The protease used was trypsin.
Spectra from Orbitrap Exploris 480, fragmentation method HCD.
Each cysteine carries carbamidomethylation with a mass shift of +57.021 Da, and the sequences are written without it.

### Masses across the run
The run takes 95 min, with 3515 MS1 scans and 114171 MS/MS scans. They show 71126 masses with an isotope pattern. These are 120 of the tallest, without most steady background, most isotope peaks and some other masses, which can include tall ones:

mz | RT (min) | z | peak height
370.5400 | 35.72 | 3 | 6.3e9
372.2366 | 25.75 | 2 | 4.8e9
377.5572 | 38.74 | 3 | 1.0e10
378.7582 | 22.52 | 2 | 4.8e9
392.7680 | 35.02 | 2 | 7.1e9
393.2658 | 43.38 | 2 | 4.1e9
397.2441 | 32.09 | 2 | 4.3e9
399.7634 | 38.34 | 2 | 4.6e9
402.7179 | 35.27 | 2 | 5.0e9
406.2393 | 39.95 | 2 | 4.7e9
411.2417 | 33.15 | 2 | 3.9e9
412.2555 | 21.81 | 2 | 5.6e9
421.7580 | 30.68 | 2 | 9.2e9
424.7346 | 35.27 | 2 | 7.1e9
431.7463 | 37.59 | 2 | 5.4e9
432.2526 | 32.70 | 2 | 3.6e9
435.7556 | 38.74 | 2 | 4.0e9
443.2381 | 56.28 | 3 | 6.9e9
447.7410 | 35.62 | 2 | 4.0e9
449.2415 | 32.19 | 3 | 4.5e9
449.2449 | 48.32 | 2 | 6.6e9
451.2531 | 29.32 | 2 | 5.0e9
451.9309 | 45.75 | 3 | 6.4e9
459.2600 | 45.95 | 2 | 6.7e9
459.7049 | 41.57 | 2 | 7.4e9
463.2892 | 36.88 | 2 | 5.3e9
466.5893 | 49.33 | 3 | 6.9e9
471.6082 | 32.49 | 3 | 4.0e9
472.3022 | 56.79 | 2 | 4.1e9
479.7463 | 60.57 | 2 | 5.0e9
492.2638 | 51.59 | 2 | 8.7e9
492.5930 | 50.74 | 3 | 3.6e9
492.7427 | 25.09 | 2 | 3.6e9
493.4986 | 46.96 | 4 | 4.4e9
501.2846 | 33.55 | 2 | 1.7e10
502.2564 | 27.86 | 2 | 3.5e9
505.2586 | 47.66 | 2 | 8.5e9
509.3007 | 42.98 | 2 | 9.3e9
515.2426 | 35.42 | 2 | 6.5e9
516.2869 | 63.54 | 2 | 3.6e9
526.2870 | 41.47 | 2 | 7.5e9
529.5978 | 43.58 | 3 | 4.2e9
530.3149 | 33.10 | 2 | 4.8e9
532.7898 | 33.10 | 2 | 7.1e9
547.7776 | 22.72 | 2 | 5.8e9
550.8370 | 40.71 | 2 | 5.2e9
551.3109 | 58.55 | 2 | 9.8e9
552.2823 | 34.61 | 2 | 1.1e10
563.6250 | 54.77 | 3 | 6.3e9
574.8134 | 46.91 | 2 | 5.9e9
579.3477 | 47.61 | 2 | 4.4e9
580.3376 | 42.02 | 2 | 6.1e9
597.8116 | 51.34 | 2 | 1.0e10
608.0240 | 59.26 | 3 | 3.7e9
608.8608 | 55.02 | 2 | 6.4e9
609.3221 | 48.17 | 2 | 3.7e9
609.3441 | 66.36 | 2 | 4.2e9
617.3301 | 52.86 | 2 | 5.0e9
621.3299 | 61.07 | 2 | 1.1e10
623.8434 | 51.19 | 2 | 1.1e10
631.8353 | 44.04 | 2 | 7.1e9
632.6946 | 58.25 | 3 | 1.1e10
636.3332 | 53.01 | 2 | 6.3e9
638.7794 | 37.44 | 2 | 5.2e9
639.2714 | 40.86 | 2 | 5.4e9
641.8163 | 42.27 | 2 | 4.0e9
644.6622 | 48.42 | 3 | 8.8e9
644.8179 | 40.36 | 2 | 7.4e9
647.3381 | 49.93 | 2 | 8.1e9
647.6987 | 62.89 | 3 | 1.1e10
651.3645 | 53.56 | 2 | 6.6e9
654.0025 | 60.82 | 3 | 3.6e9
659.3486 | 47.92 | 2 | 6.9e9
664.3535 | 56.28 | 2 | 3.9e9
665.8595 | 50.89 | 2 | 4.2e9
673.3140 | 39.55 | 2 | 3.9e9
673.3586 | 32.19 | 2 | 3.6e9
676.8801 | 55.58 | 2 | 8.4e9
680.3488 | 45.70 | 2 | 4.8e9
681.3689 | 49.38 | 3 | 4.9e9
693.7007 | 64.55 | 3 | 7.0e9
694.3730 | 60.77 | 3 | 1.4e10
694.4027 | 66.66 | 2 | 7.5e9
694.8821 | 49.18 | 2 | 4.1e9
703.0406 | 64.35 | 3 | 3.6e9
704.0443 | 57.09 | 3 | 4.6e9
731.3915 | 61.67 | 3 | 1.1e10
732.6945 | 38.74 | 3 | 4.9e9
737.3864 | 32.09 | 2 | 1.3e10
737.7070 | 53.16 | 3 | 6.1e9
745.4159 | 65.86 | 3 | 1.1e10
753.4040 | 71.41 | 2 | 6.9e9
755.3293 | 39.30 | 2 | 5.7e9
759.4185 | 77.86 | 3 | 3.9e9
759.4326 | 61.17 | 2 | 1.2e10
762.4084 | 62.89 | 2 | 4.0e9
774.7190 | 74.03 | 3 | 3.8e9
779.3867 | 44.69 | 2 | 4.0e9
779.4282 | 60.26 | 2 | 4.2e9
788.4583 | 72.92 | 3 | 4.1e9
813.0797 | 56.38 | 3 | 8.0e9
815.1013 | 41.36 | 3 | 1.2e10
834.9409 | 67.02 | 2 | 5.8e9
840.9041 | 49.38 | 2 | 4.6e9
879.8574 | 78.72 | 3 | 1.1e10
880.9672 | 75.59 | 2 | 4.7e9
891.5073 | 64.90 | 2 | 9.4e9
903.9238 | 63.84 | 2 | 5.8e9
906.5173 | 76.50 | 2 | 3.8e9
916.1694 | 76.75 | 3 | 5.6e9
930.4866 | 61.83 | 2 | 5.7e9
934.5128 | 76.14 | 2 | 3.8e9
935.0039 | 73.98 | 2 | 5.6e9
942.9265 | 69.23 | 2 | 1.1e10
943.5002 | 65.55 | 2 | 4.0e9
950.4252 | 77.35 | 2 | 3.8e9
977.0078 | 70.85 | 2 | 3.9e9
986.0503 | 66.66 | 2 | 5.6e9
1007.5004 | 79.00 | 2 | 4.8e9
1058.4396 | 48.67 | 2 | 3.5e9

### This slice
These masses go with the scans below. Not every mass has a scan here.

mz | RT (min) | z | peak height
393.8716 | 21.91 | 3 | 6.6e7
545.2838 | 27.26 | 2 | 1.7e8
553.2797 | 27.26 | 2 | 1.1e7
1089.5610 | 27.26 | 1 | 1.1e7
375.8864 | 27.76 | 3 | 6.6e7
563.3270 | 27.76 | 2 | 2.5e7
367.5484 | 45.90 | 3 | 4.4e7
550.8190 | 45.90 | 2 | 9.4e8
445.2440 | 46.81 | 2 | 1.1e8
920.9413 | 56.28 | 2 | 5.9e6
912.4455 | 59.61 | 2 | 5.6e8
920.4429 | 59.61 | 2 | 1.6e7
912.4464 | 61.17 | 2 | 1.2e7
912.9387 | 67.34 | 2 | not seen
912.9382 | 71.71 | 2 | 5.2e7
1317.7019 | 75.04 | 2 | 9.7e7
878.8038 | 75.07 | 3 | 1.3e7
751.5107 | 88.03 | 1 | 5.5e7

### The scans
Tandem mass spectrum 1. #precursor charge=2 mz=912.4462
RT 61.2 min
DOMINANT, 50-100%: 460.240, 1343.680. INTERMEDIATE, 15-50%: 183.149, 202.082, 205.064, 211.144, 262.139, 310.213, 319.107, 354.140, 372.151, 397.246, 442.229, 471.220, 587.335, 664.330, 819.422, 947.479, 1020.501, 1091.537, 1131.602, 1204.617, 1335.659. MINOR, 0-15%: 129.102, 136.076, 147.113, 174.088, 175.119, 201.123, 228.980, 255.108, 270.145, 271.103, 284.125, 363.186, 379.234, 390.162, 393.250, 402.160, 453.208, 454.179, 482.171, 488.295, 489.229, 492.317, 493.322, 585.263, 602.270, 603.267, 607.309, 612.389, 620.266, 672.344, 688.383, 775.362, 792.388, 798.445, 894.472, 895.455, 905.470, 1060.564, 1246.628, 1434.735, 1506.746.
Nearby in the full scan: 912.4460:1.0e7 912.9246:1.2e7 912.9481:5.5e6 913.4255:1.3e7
What each peak is:
  147.11 y1 +K
  262.14 y2 +D
  363.19 y3 +T
  460.24 y4 +P
  607.31 y5 +F
  664.33 y6 +G
  792.39 y7 +Q
  905.47 y8 +I
  1020.50 y9 +D
  1091.54 y10 +A
  1204.62 y11 +I
  1335.66 y12 +M
  1434.74 y13 +V
  202.08 b2 +NS
  390.16 b4 +ST
  489.23 b5 +V
  620.27 b6 +M
  129.10 y1-H2O
  442.23 y4-H2O
  775.36 y7-NH3
  271.10 b3-H2O
  372.15 b4-H2O
  471.22 b5-H2O
  174.09 a2
  201.12 internal TV
Shortlist:
1. NSSTVMIADIQGFPTDK, probability 99%
Probable co-eluting peptide: M[+15.9949]GNYPDALQMTPAMLR/2 at m/z 912.92, with y1 175.12, b2 205.06, b3 319.11, b4 482.17, y5 587.34, y6 688.38, y7 819.42, y8 947.48, y9 1060.56, y10 1131.60, y11 1246.63, y12 1343.68, y13 1506.75

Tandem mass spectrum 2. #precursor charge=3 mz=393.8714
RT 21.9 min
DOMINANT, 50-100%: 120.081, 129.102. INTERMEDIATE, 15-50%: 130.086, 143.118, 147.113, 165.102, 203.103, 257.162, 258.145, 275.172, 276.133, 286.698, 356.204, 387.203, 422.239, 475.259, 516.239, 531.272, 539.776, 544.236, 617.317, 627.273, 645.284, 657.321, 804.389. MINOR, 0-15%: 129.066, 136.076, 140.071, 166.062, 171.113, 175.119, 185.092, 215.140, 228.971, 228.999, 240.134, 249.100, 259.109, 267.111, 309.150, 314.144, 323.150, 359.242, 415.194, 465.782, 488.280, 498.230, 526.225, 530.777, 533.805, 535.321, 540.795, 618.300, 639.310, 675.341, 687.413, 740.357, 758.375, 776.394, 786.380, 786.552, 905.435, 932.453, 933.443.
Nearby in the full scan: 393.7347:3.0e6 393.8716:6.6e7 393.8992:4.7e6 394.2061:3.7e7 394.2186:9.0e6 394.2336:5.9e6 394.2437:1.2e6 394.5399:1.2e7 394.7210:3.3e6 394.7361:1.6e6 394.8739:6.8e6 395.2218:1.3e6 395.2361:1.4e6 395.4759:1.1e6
What each peak is: no ion series assigned
Shortlist: unassigned

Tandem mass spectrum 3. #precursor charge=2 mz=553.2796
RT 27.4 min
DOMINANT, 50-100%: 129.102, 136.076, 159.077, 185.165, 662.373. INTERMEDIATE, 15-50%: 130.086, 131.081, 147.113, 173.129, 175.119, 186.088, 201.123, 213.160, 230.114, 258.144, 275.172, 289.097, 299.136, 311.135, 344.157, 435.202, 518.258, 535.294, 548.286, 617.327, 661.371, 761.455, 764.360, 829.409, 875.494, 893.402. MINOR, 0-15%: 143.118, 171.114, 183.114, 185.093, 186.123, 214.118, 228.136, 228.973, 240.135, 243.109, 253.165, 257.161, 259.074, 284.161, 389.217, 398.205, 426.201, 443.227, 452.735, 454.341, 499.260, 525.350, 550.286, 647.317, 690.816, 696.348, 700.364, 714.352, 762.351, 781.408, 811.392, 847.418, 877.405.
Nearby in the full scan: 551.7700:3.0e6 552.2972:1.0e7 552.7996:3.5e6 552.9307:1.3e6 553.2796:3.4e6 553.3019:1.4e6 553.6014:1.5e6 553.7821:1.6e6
What each peak is:
  147.11 y1 +K
  275.17 y2 +Q
  389.22 y3 +N
  518.26 y4 +E
  617.33 y5 +V
  764.36 y6 +M[+15.9949]
  893.40 y7 +E
  213.16 b2 +VI
  129.10 y1-H2O
  130.09 y1-NH3
  257.16 y2-H2O
  258.14 y2-NH3
  700.36 y6-CH4SO
  829.41 y7-CH4SO
  185.17 a2
Shortlist:
1. VIEM[+15.9949]VENQK, probability 99%
Probable co-eluting peptide: TGANVIICQK/2 at m/z 552.30, with b2 159.08, b3 230.11, b4 344.16, y3 435.20, b5 443.23, y4 548.29, y5 661.37

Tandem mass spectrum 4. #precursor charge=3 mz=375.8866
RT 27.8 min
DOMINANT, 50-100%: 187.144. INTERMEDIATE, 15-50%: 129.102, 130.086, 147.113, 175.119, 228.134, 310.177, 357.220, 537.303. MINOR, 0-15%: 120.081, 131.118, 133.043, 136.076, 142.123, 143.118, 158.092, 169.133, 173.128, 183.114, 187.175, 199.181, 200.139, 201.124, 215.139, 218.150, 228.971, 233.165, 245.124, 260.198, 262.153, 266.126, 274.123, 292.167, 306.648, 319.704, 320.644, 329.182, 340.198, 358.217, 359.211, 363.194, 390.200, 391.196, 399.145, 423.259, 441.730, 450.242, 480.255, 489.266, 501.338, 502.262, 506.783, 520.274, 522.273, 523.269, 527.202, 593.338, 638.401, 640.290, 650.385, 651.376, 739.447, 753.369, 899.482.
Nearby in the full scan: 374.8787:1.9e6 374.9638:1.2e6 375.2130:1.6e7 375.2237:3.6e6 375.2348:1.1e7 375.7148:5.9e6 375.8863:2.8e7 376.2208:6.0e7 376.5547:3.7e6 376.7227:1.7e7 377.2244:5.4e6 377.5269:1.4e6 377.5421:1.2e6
What each peak is:
  147.11 y1 +K
  260.20 y2 +L
  187.14 y3++ +L
  501.34 y4 +Q
  638.40 y5 +H
  319.70 y5++
  739.45 y6 +T
  899.48 y7 +C
  450.24 y7++
  506.78 y8++ +L
  753.37 b6
  129.10 y1-H2O
  130.09 y1-NH3
  441.73 y7-NH3++
  199.18 a2
  359.21 a3
  399.15 internal CTH
  480.26 internal THQL
  527.20 internal CTHQ
  133.04 Imm-C(cam)
Shortlist:
1. ILCTHQLLK, probability 99%

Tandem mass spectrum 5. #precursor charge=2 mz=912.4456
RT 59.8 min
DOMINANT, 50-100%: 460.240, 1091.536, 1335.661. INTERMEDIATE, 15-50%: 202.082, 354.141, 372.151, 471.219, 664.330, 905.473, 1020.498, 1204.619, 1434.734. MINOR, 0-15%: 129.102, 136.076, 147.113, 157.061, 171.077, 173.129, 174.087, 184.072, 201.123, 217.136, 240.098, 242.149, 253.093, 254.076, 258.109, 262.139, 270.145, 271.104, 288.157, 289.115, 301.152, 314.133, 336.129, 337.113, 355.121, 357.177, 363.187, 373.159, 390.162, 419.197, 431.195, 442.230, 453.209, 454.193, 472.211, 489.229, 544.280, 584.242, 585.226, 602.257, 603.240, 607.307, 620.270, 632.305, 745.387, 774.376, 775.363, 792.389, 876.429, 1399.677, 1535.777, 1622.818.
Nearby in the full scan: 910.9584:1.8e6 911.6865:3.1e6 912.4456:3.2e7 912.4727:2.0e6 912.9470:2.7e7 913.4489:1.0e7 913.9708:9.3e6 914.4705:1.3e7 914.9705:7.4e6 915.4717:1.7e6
The same precursor as scan 1. Shared peaks include that scan's y6, y7, y8, y9, y10, y11, y12 and y13.
What each peak is:
  147.11 y1 +K
  262.14 y2 +D
  363.19 y3 +T
  460.24 y4 +P
  607.31 y5 +F
  664.33 y6 +G
  792.39 y7 +Q
  905.47 y8 +I
  1020.50 y9 +D
  1091.54 y10 +A
  1204.62 y11 +I
  1335.66 y12 +M
  1434.73 y13 +V
  1535.78 y14 +T
  1622.82 y15 +S
  202.08 b2 +NS
  289.12 b3 +S
  390.16 b4 +T
  489.23 b5 +V
  620.27 b6 +M
  129.10 y1-H2O
  442.23 y4-H2O
  774.38 y7-H2O
  775.36 y7-NH3
  184.07 b2-H2O
  271.10 b3-H2O
  372.15 b4-H2O
  471.22 b5-H2O
  602.26 b6-H2O
  603.24 b6-NH3
  174.09 a2
  173.13 internal TV-CO
  201.12 internal TV
  242.15 internal IQ
  270.15 internal STV-H2O
  288.16 internal STV
  314.13 internal PTD
  357.18 internal DIQ
  419.20 internal STVM
  431.20 internal MIAD
Shortlist:
1. NSSTVMIADIQGFPTDK, probability 99%

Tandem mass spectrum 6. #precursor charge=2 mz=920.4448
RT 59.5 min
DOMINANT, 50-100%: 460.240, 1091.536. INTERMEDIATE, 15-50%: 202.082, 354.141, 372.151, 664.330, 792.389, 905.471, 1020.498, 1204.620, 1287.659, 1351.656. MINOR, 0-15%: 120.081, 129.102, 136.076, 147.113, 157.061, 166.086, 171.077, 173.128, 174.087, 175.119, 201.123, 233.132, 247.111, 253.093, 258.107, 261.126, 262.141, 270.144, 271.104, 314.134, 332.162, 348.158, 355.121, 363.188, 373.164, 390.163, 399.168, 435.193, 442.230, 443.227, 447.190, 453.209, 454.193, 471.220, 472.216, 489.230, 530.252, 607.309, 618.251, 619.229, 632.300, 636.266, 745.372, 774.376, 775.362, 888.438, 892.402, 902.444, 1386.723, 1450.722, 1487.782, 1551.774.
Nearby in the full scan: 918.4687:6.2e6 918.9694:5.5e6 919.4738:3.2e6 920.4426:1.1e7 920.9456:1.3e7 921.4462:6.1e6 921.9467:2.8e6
Against scan 1, the neutral mass is about 16.00 Da heavier. Recurring here: scan 1's y4, y5, y6, y7, y8, y9, y10 and y11. Moved by the same mass: that scan's b6 to 636.27, y12 to 1351.66, y13 to 1450.72.
What each peak is:
  147.11 y1 +K
  262.14 y2 +D
  363.19 y3 +T
  460.24 y4 +P
  607.31 y5 +F
  664.33 y6 +G
  792.39 y7 +Q
  905.47 y8 +I
  1020.50 y9 +D
  1091.54 y10 +A
  1204.62 y11 +I
  1351.66 y12 +M[+15.9949]
  1450.72 y13 +V
  1551.77 y14 +T
  202.08 b2 +NS
  390.16 b4 +ST
  489.23 b5 +V
  636.27 b6 +M[+15.9949]
  129.10 y1-H2O
  442.23 y4-H2O
  774.38 y7-H2O
  775.36 y7-NH3
  888.44 y8-NH3
  1287.66 y12-CH4SO
  1386.72 y13-CH4SO
  1487.78 y14-CH4SO
  271.10 b3-H2O
  372.15 b4-H2O
  471.22 b5-H2O
  618.25 b6-H2O
  174.09 a2
  173.13 internal TV-CO
  201.12 internal TV
  233.13 internal M[+15.9949]I-CO
  247.11 internal VM[+15.9949]
  261.13 internal M[+15.9949]I
  314.13 internal PTD
  332.16 internal M[+15.9949]IA
  348.16 internal TVM[+15.9949]
  435.19 internal STVM[+15.9949]
  447.19 internal M[+15.9949]IAD
  120.08 Imm-F
Shortlist:
1. NSSTVM[+15.9949]IADIQGFPTDK, probability 99%

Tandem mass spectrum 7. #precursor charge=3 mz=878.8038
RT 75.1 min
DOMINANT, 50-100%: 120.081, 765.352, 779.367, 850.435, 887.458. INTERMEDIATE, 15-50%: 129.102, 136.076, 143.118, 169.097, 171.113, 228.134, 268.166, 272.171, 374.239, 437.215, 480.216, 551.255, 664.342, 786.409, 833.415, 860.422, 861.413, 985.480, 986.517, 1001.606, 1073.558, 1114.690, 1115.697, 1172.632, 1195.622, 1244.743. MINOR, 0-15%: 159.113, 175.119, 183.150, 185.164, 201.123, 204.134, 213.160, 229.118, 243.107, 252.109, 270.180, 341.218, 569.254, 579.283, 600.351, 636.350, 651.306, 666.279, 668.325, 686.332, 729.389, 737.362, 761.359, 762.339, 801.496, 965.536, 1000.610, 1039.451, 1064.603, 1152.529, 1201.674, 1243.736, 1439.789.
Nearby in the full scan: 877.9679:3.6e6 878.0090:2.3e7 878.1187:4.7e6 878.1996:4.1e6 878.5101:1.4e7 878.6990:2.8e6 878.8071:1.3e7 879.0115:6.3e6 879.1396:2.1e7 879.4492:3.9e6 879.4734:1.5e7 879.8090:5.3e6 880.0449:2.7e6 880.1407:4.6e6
What each peak is:
  175.12 y1 +R
  272.17 y2 +P
  600.35 y5 +INT
  729.39 y6 +E
  786.41 y7 +G
  887.46 y8 +T
  986.52 y9 +V
  1073.56 y10 +S
  1172.63 y11 +V
  636.35 y12++ +V
  1439.79 y14 +PA
  686.33 b7
  985.48 b10 +VEA
  1195.62 b12 +PL
  169.10 b2-H2O
  569.25 b6-H2O
  668.33 b7-H2O
  159.11 a2
  268.17 internal PAV
  270.18 internal AVV
Shortlist:
1. SVGDVEVVEAPLPAVVSVTGEINTPR, probability 99%

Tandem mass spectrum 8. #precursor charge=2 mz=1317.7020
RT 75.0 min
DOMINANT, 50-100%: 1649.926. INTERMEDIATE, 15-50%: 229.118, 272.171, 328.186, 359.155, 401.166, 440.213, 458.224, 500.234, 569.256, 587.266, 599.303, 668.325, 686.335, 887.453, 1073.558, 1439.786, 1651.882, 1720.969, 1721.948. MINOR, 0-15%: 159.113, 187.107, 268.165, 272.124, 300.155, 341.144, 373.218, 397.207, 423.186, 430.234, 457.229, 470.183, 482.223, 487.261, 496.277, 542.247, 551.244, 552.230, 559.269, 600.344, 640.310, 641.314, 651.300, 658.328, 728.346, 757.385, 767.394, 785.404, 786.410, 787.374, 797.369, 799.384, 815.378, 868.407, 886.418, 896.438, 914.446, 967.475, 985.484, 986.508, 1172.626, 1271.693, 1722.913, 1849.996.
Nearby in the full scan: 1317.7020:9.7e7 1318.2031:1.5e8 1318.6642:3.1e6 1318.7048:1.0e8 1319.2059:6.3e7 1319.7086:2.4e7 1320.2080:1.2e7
The same neutral mass as scan 7, in a different charge state and at about the same time. Recurring here: scan 7's b10, y2, y5, y7, y8, y10, y11 and y14.
What each peak is:
  272.17 y2 +PR
  373.22 y3 +T
  487.26 y4 +N
  600.34 y5 +I
  786.41 y7 +GE
  887.45 y8 +T
  1073.56 y10 +SV
  1172.63 y11 +V
  1271.69 y12 +V
  1439.79 y14 +PA
  1649.93 y16 +PL
  1720.97 y17 +A
  1850.00 y18 +E
  187.11 b2 +SV
  359.16 b4 +GD
  458.22 b5 +V
  587.27 b6 +E
  686.34 b7 +V
  785.40 b8 +V
  914.45 b9 +E
  985.48 b10 +A
  341.14 b4-H2O
  440.21 b5-H2O
  569.26 b6-H2O
  668.33 b7-H2O
  767.39 b8-H2O
  896.44 b9-H2O
  967.48 b10-H2O
  159.11 a2
  559.27 a6
  229.12 internal VE
  268.17 internal PAV
  272.12 internal VGD
  300.16 internal VEA
  328.19 internal VEV
  397.21 internal VEAP
  401.17 internal GDVE
  457.23 internal EVVE
Shortlist:
1. SVGDVEVVEAPLPAVVSVTGEINTPR, probability 99%

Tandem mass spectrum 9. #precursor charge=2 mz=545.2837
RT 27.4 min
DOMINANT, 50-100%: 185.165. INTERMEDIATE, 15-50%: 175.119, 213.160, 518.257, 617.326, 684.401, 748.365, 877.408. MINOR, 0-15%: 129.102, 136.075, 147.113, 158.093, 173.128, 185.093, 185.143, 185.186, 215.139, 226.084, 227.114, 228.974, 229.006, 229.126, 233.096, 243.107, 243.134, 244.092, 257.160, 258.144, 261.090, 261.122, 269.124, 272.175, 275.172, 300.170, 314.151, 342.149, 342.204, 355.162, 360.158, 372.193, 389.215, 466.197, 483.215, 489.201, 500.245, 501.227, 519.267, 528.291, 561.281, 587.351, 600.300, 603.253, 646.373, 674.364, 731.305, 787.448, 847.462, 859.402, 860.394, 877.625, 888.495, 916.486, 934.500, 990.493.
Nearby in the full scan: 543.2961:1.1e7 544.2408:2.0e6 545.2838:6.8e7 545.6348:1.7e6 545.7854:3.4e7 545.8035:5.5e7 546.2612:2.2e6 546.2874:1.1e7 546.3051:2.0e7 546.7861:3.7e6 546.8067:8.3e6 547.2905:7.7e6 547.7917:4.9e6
Against scan 3, the neutral mass is about 15.99 Da lighter. The peaks in common include that scan's b2, y1, y2, y3, y4 and y5. Moved by the same mass: that scan's y6 to 748.37, y7 to 877.41.
What each peak is:
  147.11 y1 +K
  275.17 y2 +Q
  389.22 y3 +N
  518.26 y4 +E
  617.33 y5 +V
  748.37 y6 +M
  877.41 y7 +E
  990.49 y8 +I
  213.16 b2 +VI
  342.20 b3 +E
  129.10 y1-H2O
  257.16 y2-H2O
  258.14 y2-NH3
  500.25 y4-H2O
  501.23 y4-NH3
  600.30 y5-NH3
  859.40 y7-H2O
  185.17 a2
  215.14 internal IE-CO
  226.08 internal EN-H2O
  233.10 internal EM-CO
  243.11 internal NQ
  243.13 internal IE
  244.09 internal EN
  261.09 internal EM
  342.15 internal EMV-H2O
  360.16 internal EMV
  489.20 internal EMVE
Shortlist:
1. VIEMVENQK, probability 99%

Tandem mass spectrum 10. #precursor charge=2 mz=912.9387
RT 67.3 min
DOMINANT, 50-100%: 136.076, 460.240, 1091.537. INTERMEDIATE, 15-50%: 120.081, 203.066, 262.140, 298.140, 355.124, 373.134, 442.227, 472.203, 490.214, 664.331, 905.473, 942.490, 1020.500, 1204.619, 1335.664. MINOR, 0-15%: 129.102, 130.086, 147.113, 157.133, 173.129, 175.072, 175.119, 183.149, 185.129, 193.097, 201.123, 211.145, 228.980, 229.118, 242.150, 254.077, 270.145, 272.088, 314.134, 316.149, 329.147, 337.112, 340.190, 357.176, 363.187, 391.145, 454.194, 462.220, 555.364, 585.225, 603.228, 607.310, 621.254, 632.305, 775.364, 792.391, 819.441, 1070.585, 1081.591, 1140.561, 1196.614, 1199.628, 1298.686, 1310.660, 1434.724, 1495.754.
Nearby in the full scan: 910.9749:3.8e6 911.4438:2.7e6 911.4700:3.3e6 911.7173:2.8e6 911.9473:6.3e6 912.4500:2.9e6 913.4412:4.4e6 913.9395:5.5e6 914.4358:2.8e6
Compared with scan 1, the neutral mass is about 0.99 Da heavier. Shared peaks include that scan's y6, y7, y8, y9, y10, y11, y12 and y13. Moved by the same mass: that scan's b2 to 203.07, b4 to 391.15, b5 to 490.21, b6 to 621.25.
What each peak is:
  147.11 y1 +K
  262.14 y2 +D
  363.19 y3 +T
  460.24 y4 +P
  607.31 y5 +F
  664.33 y6 +G
  792.39 y7 +Q
  905.47 y8 +I
  1020.50 y9 +D
  1091.54 y10 +A
  1204.62 y11 +I
  1335.66 y12 +M
  1434.72 y13 +V
  203.07 b2 +N[+0.9840]S
  391.15 b4 +ST
  490.21 b5 +V
  621.25 b6 +M
  129.10 y1-H2O
  130.09 y1-NH3
  442.23 y4-H2O
  775.36 y7-NH3
  272.09 b3-H2O
  373.13 b4-H2O
  472.20 b5-H2O
  175.07 a2
  462.22 a5
  157.13 internal IA-CO
  173.13 internal TV-CO
  185.13 internal IA
  201.12 internal TV
  229.12 internal DI
  242.15 internal IQ
  314.13 internal PTD
  357.18 internal DIQ
  120.08 Imm-F
Shortlist:
1. N[+0.9840]SSTVMIADIQGFPTDK, probability 99%

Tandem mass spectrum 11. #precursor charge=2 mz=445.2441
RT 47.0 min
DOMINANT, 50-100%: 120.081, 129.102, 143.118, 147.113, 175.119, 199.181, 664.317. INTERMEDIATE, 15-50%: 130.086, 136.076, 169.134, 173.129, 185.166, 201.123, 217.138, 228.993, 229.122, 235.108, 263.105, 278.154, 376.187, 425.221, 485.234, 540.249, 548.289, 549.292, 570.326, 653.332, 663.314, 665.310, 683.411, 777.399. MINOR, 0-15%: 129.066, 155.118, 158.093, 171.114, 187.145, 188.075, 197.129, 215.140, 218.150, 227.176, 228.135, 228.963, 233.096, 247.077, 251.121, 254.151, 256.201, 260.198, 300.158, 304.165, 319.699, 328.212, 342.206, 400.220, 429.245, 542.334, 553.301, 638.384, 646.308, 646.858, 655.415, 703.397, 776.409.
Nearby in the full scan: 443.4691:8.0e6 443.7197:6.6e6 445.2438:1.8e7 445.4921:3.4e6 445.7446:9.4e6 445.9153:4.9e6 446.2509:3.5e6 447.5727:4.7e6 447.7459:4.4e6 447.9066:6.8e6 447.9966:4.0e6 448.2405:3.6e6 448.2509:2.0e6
What each peak is:
  175.12 y1 +R
  304.17 y2 +E
  548.29 y4 +ML
  663.31 y5 +D
  776.41 y6 +L
  227.18 b2 +LL
  342.21 b3 +D
  158.09 y1-NH3
  400.22 y3-NH3
  199.18 a2
Shortlist:
1. LLDMLER, probability 95%

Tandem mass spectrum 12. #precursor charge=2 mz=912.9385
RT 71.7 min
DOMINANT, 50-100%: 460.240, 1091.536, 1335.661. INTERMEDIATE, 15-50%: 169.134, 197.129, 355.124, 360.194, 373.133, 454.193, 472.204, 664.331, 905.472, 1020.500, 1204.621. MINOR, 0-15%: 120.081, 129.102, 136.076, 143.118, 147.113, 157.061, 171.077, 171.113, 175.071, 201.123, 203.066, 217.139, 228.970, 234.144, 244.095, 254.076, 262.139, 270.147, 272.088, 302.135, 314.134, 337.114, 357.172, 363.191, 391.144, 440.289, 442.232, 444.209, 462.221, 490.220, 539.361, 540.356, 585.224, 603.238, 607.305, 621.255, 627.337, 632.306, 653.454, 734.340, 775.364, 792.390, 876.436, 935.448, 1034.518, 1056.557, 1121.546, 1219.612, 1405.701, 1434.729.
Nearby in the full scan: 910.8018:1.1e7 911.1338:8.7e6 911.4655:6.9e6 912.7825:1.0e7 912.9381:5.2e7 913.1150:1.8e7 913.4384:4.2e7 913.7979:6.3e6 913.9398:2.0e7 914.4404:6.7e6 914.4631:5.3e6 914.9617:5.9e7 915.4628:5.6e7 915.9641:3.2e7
Same precursor as scan 10, but 4 min later. Shared peaks include that scan's y6, y7, y8, y9, y10, y11, y12 and y13.
What each peak is:
  147.11 y1 +K
  262.14 y2 +D
  363.19 y3 +T
  460.24 y4 +P
  607.31 y5 +F
  664.33 y6 +G
  792.39 y7 +Q
  905.47 y8 +I
  1020.50 y9 +D
  1091.54 y10 +A
  1204.62 y11 +I
  1335.66 y12 +M
  1434.73 y13 +V
  203.07 b2 +N[+0.9840]S
  391.14 b4 +ST
  621.26 b6 +VM
  734.34 b7 +I
  129.10 y1-H2O
  442.23 y4-H2O
  775.36 y7-NH3
  272.09 b3-H2O
  373.13 b4-H2O
  472.20 b5-H2O
  603.24 b6-H2O
  175.07 a2
  201.12 internal TV
  314.13 internal PTD
  120.08 Imm-F
Shortlist:
1. N[+0.9840]SSTVMIADIQGFPTDK, probability 99%

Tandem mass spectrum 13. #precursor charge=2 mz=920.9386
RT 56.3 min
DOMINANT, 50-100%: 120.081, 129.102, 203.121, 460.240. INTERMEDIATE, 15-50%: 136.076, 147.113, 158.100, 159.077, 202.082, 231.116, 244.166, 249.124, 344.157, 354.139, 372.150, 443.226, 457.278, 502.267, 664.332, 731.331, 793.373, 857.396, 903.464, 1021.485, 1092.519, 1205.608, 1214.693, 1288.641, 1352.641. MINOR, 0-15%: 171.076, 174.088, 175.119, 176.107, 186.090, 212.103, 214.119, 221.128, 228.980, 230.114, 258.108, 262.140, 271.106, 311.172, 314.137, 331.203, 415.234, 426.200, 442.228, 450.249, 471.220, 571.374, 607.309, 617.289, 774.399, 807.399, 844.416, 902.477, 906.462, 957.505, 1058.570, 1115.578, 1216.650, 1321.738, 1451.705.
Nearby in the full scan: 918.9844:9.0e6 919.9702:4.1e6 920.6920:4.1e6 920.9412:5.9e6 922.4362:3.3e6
Compared with scan 6, the neutral mass is about 0.99 Da heavier. Recurring here: that scan's b2, y1, y2, y4, y5 and y6. Moved by the same mass: that scan's y7 to 793.37, y8 to 906.46, y9 to 1021.49, y10 to 1092.52, y11 to 1205.61.
What each peak is:
  147.11 y1 +K
  262.14 y2 +D
  460.24 y4 +PT
  607.31 y5 +F
  664.33 y6 +G
  793.37 y7 +Q[+0.9840]
  906.46 y8 +I
  1021.49 y9 +D
  1092.52 y10 +A
  1205.61 y11 +I
  1352.64 y12 +M[+15.9949]
  1451.71 y13 +V
  202.08 b2 +NS
  129.10 y1-H2O
  442.23 y4-H2O
  1288.64 y12-CH4SO
  271.11 b3-H2O
  372.15 b4-H2O
  471.22 b5-H2O
  174.09 a2
  314.14 internal PTD
  120.08 Imm-F
Shortlist:
1. NSSTVM[+15.9949]IADIQ[+0.9840]GFPTDK, probability 99%

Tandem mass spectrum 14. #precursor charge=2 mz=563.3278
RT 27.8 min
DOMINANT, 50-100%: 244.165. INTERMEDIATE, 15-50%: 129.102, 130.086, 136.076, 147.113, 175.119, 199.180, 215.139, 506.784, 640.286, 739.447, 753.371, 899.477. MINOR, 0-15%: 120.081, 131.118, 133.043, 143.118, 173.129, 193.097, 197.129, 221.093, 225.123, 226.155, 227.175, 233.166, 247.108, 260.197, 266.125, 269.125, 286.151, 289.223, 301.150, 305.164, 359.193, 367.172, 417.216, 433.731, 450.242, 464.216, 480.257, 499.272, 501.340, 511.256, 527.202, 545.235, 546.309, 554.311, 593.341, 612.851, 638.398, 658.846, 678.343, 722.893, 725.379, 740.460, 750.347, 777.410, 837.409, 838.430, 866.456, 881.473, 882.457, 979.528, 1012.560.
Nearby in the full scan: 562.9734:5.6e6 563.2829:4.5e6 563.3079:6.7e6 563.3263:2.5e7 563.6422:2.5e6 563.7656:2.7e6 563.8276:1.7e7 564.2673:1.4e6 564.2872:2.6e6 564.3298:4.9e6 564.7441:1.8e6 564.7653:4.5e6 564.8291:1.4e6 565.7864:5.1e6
The same neutral mass as scan 4, at another charge and at about the same time. The peaks in common include scan 4's y1, y2, y4, y5, y6, y7, y7++ and y8++.
What each peak is:
  147.11 y1 +K
  260.20 y2 +L
  501.34 y4 +QL
  638.40 y5 +H
  739.45 y6 +T
  899.48 y7 +C
  450.24 y7++
  1012.56 y8 +L
  506.78 y8++
  227.18 b2 +IL
  753.37 b6
  866.46 b7 +L
  433.73 b7++
  129.10 y1-H2O
  130.09 y1-NH3
  881.47 y7-H2O
  882.46 y7-NH3
  199.18 a2
  725.38 a6
  266.13 internal HQ
  367.17 internal THQ
  480.26 internal THQL
  527.20 internal CTHQ
  133.04 Imm-C(cam)
Shortlist:
1. ILCTHQLLK, probability 99%

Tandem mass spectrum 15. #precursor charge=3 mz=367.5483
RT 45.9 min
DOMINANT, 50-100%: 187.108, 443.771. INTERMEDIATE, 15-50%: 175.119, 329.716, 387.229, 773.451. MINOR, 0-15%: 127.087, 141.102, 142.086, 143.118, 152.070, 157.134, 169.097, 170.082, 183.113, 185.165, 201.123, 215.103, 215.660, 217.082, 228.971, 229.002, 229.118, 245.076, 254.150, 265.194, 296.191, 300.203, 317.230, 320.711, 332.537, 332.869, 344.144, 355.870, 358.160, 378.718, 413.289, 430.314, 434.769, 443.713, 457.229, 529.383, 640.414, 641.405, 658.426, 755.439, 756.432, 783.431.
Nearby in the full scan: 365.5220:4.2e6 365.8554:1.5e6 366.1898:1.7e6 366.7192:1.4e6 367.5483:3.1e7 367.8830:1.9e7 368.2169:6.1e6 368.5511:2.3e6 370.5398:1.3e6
What each peak is:
  175.12 y1 +R
  529.38 y4 +IIK
  265.19 y4++
  658.43 y5 +E
  329.72 y5++
  773.45 y6 +D
  387.23 y6++
  229.12 b2 +DL
  640.41 y5-H2O
  320.71 y5-H2O++
  755.44 y6-H2O
  756.43 y6-NH3
  378.72 y6-NH3++
  201.12 a2
  344.14 internal VDE
  358.16 internal DEI
  457.23 internal LVDE
Shortlist:
1. DLVDEIIKR, probability 99%

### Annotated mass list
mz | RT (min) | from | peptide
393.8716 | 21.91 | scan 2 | not assigned
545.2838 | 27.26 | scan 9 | VIEMVENQK
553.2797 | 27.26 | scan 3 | VIEM[+15.9949]VENQK
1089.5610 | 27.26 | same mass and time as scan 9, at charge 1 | VIEMVENQK
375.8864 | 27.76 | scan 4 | ILCTHQLLK
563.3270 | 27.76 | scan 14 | ILCTHQLLK
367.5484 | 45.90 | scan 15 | DLVDEIIKR
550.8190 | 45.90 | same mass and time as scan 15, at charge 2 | DLVDEIIKR
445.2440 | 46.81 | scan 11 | LLDMLER
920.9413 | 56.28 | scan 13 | NSSTVM[+15.9949]IADIQ[+0.9840]GFPTDK
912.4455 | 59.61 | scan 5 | NSSTVMIADIQGFPTDK
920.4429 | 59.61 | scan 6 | NSSTVM[+15.9949]IADIQGFPTDK
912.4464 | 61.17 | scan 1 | NSSTVMIADIQGFPTDK
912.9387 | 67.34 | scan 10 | N[+0.9840]SSTVMIADIQGFPTDK
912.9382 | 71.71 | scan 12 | N[+0.9840]SSTVMIADIQGFPTDK
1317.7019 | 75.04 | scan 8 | SVGDVEVVEAPLPAVVSVTGEINTPR
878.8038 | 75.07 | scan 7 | SVGDVEVVEAPLPAVVSVTGEINTPR
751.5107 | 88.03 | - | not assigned